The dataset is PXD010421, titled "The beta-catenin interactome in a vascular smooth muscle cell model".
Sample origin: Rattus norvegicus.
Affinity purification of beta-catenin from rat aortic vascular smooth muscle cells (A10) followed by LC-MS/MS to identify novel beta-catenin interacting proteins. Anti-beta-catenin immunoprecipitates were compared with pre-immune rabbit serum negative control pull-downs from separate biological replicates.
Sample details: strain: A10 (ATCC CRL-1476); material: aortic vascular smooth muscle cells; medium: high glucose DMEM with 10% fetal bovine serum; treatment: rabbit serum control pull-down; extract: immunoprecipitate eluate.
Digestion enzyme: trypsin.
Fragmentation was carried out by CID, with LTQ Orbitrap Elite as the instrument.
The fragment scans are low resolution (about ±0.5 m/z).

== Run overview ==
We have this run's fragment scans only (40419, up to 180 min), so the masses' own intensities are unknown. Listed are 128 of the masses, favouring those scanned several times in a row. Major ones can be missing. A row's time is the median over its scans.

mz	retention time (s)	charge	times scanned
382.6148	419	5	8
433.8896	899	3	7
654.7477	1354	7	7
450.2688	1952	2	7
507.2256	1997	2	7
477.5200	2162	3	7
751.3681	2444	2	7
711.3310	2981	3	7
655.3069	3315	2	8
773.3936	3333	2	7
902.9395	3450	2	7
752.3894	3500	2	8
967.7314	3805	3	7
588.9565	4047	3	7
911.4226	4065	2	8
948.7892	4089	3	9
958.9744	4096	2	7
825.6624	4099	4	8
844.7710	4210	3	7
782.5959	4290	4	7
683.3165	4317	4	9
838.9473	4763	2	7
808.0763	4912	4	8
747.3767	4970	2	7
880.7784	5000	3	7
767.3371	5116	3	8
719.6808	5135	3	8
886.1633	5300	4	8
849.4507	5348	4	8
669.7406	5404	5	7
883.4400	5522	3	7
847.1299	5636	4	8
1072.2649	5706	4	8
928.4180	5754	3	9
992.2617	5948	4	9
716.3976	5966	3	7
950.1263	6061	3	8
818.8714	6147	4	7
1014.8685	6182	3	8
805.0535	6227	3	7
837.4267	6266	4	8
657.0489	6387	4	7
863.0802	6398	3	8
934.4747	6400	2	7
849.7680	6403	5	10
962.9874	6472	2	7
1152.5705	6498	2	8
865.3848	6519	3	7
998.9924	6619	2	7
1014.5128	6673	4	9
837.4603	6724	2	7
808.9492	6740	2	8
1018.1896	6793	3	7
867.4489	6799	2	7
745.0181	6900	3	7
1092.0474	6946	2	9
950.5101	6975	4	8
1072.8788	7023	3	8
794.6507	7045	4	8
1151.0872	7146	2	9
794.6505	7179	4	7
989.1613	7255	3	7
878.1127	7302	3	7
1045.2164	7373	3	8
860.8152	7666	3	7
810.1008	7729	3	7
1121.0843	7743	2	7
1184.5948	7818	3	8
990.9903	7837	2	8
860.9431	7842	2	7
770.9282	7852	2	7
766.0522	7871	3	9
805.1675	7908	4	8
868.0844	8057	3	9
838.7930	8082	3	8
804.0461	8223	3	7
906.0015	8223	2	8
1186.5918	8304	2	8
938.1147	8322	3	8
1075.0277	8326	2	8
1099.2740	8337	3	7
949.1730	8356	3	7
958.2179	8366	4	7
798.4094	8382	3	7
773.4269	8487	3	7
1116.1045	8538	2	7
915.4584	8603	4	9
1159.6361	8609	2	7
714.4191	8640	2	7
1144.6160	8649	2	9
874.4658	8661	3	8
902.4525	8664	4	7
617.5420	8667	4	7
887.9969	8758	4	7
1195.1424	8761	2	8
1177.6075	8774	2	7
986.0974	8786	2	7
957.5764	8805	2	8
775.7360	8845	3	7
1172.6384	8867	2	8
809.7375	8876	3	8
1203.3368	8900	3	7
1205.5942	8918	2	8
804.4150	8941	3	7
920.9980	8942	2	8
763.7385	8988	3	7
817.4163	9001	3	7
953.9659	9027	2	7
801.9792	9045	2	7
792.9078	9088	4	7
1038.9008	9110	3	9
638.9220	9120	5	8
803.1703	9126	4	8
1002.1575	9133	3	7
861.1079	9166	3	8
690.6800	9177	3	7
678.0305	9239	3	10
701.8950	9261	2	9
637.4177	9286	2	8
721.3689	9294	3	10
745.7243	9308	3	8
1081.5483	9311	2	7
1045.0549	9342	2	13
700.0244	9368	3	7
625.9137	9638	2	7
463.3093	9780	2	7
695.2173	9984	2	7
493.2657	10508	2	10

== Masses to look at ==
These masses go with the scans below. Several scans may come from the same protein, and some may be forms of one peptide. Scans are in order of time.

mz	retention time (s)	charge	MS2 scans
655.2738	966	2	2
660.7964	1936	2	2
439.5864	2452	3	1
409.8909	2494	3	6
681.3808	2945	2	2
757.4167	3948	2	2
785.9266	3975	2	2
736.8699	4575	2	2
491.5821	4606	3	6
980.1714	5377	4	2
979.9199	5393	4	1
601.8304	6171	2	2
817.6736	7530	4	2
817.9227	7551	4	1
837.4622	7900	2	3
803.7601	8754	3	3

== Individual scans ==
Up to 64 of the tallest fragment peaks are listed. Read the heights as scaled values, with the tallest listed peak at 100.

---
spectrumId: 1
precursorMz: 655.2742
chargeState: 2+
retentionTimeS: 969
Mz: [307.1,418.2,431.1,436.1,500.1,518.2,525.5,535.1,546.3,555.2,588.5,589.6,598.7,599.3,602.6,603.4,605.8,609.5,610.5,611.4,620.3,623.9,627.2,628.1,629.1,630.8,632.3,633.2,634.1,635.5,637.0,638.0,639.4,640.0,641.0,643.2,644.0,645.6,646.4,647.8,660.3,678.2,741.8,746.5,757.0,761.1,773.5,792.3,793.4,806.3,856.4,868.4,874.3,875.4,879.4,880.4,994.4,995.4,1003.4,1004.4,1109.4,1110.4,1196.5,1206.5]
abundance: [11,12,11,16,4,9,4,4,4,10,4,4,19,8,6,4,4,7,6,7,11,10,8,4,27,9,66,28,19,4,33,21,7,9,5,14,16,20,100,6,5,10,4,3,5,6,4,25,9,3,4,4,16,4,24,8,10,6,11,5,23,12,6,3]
First choice: LSDDSC(+57.02)PVEC(+57.02)K (high)
Peak annotations: 307.1 y_2; 436.1 y_3; 535.1 y_4; 632.3 y_5; 792.3 y_6; 879.4 y_7; 994.4 y_8; 1109.4 y_9; 555.2 y_9(2+); 1196.5 y_10; 598.7 y_10(2+); 431.1 b_4; 518.2 b_5; 678.2 b_6; 874.3 b_8; 1003.4 b_9; 418.2 y_3-H2O; 500.1 b_5-H2O; 660.3 b_6-H2O; 856.4 b_8-H2O; 646.4 prec-H2O(2+); 633.2 y_5 iso1; 793.4 y_6 iso1; 875.4 b_8 iso1; 880.4 y_7 iso1; 995.4 y_8 iso1; 1004.4 b_9 iso1; 1110.4 y_9 iso1

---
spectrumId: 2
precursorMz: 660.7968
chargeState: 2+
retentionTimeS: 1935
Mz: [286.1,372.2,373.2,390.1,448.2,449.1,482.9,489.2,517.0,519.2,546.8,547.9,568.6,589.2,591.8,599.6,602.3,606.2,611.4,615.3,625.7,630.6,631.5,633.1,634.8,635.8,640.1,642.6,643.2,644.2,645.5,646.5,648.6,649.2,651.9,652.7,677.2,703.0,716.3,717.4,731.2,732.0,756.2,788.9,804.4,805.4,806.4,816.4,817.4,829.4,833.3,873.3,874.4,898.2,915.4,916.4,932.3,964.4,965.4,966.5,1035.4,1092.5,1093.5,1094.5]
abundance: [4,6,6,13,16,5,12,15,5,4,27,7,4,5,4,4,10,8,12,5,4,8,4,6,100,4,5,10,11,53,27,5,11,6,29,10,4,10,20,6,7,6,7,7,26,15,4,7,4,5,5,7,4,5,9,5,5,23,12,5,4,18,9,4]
First choice: VEGAC(+57.02)C(+57.02)PVC(+57.02)LR (high)
Peak annotations: 448.2 y_3; 644.2 y_5; 804.4 y_6; 964.4 y_7; 482.9 y_7(2+); 1035.4 y_8; 1092.5 y_9; 546.8 y_9(2+); 611.4 y_10(2+); 286.1 b_3; 677.2 b_6; 873.3 b_8; 602.3 y_10-H2O(2+); 756.2 b_7-H2O; 649.2 a_6; 651.9 prec-H2O(2+); 449.1 y_3 iso1; 805.4 y_6 iso1; 874.4 b_8 iso1; 965.4 y_7 iso1; 1093.5 y_9 iso1

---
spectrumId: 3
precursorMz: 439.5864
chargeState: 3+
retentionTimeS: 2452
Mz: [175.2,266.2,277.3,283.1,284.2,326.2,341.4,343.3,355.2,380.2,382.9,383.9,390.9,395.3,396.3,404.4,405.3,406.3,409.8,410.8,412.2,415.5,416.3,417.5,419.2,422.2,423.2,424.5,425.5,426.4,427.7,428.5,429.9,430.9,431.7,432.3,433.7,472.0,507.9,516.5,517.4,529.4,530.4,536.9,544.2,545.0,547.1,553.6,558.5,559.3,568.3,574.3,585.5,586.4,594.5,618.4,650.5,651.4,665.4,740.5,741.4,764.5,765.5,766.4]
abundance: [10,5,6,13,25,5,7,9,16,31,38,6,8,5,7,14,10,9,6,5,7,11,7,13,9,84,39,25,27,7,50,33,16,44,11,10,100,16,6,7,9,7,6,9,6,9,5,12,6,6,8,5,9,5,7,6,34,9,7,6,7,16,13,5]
First choice: RILGLLDTHLK and a potassium ion in place of a proton (+37.956 Da), position not fixed by the fragments (low)
Peak annotations: 326.2 y_5(2+); 764.5 y_6; 382.9 y_6(2+); 553.6 b_5; 277.3 b_5(2+); 529.4 b_9(2+); 433.7 prec-H2O(3+)

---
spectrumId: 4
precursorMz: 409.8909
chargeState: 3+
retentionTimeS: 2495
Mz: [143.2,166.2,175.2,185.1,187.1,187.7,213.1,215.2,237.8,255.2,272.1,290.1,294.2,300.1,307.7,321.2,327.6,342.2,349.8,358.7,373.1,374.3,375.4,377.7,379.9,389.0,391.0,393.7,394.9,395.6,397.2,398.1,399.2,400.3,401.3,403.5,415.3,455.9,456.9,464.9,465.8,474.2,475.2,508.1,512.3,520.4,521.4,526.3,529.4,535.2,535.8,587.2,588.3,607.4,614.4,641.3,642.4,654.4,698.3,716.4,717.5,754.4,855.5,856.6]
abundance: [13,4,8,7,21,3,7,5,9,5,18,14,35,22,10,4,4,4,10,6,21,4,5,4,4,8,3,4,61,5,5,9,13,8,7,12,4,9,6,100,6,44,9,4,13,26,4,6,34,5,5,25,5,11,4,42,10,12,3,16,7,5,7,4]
First choice: no peptide assigned

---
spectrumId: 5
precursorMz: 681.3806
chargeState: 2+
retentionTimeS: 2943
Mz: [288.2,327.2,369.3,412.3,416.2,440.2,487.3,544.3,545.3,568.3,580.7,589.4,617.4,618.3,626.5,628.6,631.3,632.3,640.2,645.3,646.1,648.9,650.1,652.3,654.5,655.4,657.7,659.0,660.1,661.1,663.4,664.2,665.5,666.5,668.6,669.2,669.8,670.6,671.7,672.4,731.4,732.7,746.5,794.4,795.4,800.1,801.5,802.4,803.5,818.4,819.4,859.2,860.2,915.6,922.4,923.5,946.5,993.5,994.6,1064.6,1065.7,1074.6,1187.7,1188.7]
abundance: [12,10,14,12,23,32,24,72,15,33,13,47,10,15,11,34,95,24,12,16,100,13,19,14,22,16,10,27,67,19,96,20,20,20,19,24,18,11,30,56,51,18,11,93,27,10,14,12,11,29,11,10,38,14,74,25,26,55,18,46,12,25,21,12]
First choice: ALIAAQYSGAQIR (high)
Peak annotations: 288.2 y_2; 416.2 y_3; 487.3 y_4; 544.3 y_5; 631.3 y_6; 794.4 y_7; 922.4 y_8; 993.5 y_9; 1064.6 y_10; 589.4 y_11(2+); 646.1 y_12(2+); 369.3 b_4; 440.2 b_5; 568.3 b_6; 731.4 b_7; 818.4 b_8; 946.5 b_10; 1074.6 b_11; 1187.7 b_12; 801.5 b_8-NH3; 412.3 a_5; 672.4 prec-H2O(2+); 545.3 y_5 iso1; 632.3 y_6 iso1; 795.4 y_7 iso1; 819.4 b_8 iso1; 923.5 y_8 iso1; 994.6 y_9 iso1; 1065.7 y_10 iso1; 1188.7 b_12 iso1

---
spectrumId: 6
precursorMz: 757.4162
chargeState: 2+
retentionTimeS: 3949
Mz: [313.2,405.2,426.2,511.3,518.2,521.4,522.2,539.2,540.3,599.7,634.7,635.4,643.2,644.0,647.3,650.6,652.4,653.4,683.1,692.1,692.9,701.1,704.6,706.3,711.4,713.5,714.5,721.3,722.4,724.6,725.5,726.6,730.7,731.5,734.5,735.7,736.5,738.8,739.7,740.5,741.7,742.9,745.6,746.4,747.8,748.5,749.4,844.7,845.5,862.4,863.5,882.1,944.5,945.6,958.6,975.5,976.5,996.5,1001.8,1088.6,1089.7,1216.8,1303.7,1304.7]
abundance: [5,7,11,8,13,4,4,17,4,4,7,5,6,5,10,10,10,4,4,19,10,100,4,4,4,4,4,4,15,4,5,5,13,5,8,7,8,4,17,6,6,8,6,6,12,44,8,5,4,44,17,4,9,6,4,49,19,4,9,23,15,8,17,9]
First choice: IPSQLLNTELTER (high)
Peak annotations: 405.2 y_3; 518.2 y_4; 647.3 y_5; 862.4 y_7; 975.5 y_8; 1088.6 y_9; 1216.8 y_10; 1303.7 y_11; 701.1 y_12(2+); 426.2 b_4; 539.2 b_5; 652.4 b_6; 996.5 b_9; 692.1 y_12-H2O(2+); 521.4 b_5-H2O; 635.4 b_6-NH3; 511.3 a_5; 748.5 prec-H2O(2+); 540.3 b_5 iso1; 653.4 b_6 iso1; 863.5 y_7 iso1; 976.5 y_8 iso1; 1089.7 y_9 iso1; 1304.7 y_11 iso1

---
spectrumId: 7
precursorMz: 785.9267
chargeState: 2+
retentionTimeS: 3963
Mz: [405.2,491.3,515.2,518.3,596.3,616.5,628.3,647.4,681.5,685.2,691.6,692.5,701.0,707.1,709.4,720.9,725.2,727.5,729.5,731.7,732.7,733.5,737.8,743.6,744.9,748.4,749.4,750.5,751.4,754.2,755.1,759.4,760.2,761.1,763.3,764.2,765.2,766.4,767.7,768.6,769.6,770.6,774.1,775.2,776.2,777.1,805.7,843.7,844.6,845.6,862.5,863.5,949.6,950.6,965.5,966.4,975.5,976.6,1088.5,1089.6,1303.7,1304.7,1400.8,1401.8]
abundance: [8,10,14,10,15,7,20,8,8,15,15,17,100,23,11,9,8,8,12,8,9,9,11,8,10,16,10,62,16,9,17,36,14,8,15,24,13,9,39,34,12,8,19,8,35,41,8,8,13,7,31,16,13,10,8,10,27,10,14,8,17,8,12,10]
First choice: unknown

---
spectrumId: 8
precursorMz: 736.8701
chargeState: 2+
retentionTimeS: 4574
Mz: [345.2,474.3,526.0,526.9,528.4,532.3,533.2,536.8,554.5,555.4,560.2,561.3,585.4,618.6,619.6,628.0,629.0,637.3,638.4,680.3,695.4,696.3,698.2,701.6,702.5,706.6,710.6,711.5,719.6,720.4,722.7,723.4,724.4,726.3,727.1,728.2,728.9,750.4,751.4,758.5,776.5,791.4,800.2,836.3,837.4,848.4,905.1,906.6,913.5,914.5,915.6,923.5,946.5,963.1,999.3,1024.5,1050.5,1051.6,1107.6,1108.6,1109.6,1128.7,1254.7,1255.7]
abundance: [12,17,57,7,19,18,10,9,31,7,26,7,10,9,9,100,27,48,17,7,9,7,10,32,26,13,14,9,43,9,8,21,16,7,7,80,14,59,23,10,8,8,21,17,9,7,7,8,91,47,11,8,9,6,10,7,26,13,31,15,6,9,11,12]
First choice: none found

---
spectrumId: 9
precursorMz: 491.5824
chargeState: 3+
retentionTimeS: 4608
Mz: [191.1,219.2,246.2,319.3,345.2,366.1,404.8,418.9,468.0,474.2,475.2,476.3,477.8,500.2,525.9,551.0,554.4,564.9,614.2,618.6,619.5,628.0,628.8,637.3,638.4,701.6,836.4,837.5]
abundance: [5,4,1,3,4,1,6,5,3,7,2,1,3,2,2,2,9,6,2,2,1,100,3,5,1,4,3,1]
First choice: no confident match

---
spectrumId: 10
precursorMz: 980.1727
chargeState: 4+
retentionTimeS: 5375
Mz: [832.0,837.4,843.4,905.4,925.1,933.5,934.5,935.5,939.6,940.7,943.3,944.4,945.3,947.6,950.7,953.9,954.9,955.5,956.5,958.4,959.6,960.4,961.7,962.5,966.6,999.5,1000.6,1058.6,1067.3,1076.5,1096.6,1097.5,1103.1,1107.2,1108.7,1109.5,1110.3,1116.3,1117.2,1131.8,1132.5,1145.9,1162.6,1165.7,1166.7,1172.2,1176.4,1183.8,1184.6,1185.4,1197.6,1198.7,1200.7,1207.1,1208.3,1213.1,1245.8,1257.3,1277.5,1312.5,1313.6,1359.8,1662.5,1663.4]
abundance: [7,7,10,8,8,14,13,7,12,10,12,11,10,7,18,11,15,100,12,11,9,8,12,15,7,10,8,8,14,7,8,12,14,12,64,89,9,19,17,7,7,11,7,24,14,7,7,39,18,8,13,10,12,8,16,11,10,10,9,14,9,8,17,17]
First choice: unknown

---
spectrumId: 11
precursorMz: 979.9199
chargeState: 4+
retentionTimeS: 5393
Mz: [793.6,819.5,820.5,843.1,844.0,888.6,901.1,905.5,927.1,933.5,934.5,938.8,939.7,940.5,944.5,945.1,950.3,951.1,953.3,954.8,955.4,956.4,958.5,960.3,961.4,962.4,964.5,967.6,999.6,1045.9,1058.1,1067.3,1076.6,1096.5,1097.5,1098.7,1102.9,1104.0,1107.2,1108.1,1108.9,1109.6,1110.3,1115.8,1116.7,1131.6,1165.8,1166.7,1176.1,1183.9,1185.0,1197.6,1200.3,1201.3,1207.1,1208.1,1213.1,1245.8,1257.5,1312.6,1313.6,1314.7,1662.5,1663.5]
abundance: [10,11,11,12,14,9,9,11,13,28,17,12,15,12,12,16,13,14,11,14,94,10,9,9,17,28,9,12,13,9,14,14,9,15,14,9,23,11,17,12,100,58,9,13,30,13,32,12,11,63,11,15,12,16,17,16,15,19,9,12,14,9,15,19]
First choice: none found

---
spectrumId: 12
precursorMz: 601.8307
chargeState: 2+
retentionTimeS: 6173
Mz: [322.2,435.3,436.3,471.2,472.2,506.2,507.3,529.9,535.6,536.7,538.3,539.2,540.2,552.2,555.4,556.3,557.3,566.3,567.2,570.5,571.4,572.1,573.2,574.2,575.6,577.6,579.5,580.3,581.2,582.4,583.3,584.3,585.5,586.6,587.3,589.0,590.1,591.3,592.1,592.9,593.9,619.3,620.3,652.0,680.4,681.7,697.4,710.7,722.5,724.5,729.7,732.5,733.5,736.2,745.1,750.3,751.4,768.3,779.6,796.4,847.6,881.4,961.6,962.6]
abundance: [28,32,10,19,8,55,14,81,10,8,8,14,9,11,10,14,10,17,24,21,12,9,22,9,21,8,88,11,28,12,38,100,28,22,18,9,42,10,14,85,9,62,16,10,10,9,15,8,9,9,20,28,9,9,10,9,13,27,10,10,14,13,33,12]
First choice: (+57.02)-SPNDLLALFR (medium)
Peak annotations: 322.2 y_2; 435.3 y_3; 506.2 y_4; 619.3 y_5; 732.5 y_6; 847.6 y_7; 961.6 y_8; 529.9 y_9(2+); 471.2 b_4; 584.3 b_5; 697.4 b_6; 768.3 b_7; 881.4 b_8; 566.3 b_5-H2O; 567.2 b_5-NH3; 750.3 b_7-H2O; 751.4 b_7-NH3; 592.9 prec-H2O(2+); 436.3 y_3 iso1; 472.2 b_4 iso1; 507.3 y_4 iso1; 585.5 b_5 iso1; 620.3 y_5 iso1; 733.5 y_6 iso1; 962.6 y_8 iso1

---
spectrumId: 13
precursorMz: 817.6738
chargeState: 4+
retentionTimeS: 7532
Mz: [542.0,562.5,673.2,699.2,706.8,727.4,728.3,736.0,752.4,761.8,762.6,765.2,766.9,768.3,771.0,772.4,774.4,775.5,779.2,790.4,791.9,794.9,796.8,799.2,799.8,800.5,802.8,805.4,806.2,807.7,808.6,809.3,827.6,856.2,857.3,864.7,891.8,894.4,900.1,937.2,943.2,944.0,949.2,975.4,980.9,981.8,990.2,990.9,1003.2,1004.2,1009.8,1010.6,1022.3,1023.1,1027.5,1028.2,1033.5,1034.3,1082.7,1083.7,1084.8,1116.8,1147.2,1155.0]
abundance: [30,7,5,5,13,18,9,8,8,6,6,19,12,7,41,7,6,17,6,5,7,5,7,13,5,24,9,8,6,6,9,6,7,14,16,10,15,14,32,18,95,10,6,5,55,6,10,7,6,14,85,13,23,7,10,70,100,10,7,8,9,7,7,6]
First choice: GLASLEQLYLHFNQIETLDPESFQHLPK (high)
Peak annotations: 1082.7 y_9; 542.0 y_9(2+); 771.0 y_13(2+); 827.6 y_14(2+); 891.8 y_15(2+); 1022.3 y_17(2+); 1147.2 y_19(2+); 765.2 y_19(3+); 857.3 y_21(3+); 900.1 y_22(3+); 943.2 y_23(3+); 980.9 y_24(3+); 1009.8 y_25(3+); 1033.5 y_26(3+); 699.2 b_7; 864.7 b_15(2+); 752.4 y_6-NH3

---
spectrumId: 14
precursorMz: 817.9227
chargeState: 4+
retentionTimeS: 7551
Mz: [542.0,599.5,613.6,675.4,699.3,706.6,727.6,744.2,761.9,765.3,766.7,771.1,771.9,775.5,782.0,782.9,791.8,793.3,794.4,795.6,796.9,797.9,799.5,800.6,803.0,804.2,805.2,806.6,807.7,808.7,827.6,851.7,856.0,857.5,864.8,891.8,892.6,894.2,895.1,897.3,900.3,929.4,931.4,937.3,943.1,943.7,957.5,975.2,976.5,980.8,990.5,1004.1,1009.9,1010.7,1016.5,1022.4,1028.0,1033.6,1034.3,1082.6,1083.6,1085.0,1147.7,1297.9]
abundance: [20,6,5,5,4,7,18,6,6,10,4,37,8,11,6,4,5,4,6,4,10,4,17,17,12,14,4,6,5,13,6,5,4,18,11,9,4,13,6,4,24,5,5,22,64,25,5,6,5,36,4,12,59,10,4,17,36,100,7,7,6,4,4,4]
First choice: GLASLEQLYLHFNQIETLDPESFQHLPK at M+1 (low); else GLASLEQLYLHFN(+0.98)QIETLDPESFQHLPK (very low); else GLASLEQLYLHFNQ(+0.98)IETLDPESFQHLPK (very low)
Peak annotations for the first candidate: 1082.6 y_9; 542.0 y_9(2+); 771.1 y_13(2+); 827.6 y_14(2+); 891.8 y_15(2+); 1022.4 y_17(2+); 727.6 y_18(3+); 765.3 y_19(3+); 857.5 y_21(3+); 943.1 y_23(3+); 980.8 y_24(3+); 1009.9 y_25(3+); 1033.6 y_26(3+); 699.3 b_7; 864.8 b_15(2+); 957.5 b_9-H2O

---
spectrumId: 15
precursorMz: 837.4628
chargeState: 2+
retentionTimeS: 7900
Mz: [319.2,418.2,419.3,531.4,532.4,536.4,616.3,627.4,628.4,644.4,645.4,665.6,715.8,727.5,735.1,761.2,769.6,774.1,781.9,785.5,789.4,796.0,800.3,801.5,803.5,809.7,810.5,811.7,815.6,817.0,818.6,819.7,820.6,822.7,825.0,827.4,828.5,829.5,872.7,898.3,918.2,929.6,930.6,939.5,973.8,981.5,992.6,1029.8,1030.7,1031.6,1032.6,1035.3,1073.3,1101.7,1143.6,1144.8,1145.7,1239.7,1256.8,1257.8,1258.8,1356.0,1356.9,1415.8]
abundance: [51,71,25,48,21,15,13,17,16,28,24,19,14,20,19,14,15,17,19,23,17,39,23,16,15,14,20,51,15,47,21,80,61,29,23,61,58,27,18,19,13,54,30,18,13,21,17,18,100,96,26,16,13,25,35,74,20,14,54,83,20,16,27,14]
First choice: (+57.02)-FNVLLTTYEYIIK (medium)
Peak annotations: 536.4 y_4; 929.6 y_7; 1030.7 y_8; 1143.6 y_9; 1256.8 y_10; 319.2 b_2; 418.2 b_3; 531.4 b_4; 644.4 b_5; 810.5 y_6-H2O; 1239.7 y_10-NH3; 627.4 b_5-NH3; 727.5 b_6-H2O; 992.6 b_8-NH3; 419.3 b_3 iso1; 532.4 b_4 iso1; 930.6 y_7 iso1

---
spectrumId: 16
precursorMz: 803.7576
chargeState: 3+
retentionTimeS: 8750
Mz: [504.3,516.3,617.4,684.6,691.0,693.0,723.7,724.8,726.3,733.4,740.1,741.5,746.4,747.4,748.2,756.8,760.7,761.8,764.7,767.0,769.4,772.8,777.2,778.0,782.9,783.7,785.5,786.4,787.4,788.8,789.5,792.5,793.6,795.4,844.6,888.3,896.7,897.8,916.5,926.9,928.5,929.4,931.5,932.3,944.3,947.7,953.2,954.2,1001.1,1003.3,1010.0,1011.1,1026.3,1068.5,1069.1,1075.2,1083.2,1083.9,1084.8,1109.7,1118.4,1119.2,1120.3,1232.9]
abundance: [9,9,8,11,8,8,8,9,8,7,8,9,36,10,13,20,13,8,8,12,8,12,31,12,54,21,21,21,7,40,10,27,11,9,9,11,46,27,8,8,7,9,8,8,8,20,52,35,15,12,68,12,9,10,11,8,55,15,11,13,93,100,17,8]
First choice: no reliable match

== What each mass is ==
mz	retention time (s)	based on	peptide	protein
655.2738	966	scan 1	LSDDSC(+57.02)PVEC(+57.02)K	Med14
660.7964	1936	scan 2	VEGAC(+57.02)C(+57.02)PVC(+57.02)LR	Pxdn
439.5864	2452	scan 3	RILGLLDTHLK + a potassium ion in place of a proton (+37.956 Da) (site open) (only a guess)	Eef1g, if the peptide is right
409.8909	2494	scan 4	unknown	-
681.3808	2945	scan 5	ALIAAQYSGAQIR	Eef1g
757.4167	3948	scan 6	IPSQLLNTELTER	Pxdn
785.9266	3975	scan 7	unknown	-
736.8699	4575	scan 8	unknown	-
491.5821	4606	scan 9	unknown	-
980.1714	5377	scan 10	unknown	-
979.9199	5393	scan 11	unknown	-
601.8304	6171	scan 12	(+57.02)-SPNDLLALFR (uncertain)	Pxdn, if the peptide is right
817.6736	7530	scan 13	GLASLEQLYLHFNQIETLDPESFQHLPK	Pxdn
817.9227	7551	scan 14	GLASLEQLYLHFNQIETLDPESFQHLPK at M+1 (modification uncertain)	Pxdn
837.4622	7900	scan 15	(+57.02)-FNVLLTTYEYIIK (uncertain)	Smarca4, if the peptide is right
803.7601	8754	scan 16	unknown	-

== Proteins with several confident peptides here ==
- Scans 2, 6, 13 and 14: 3 peptides of Peroxidasin (Pxdn, A0A0G2JWB6). These scans cover residues 129-156, 1127-1139 and 1458-1468 of its 1475 residues. Scan 12 may belong here too.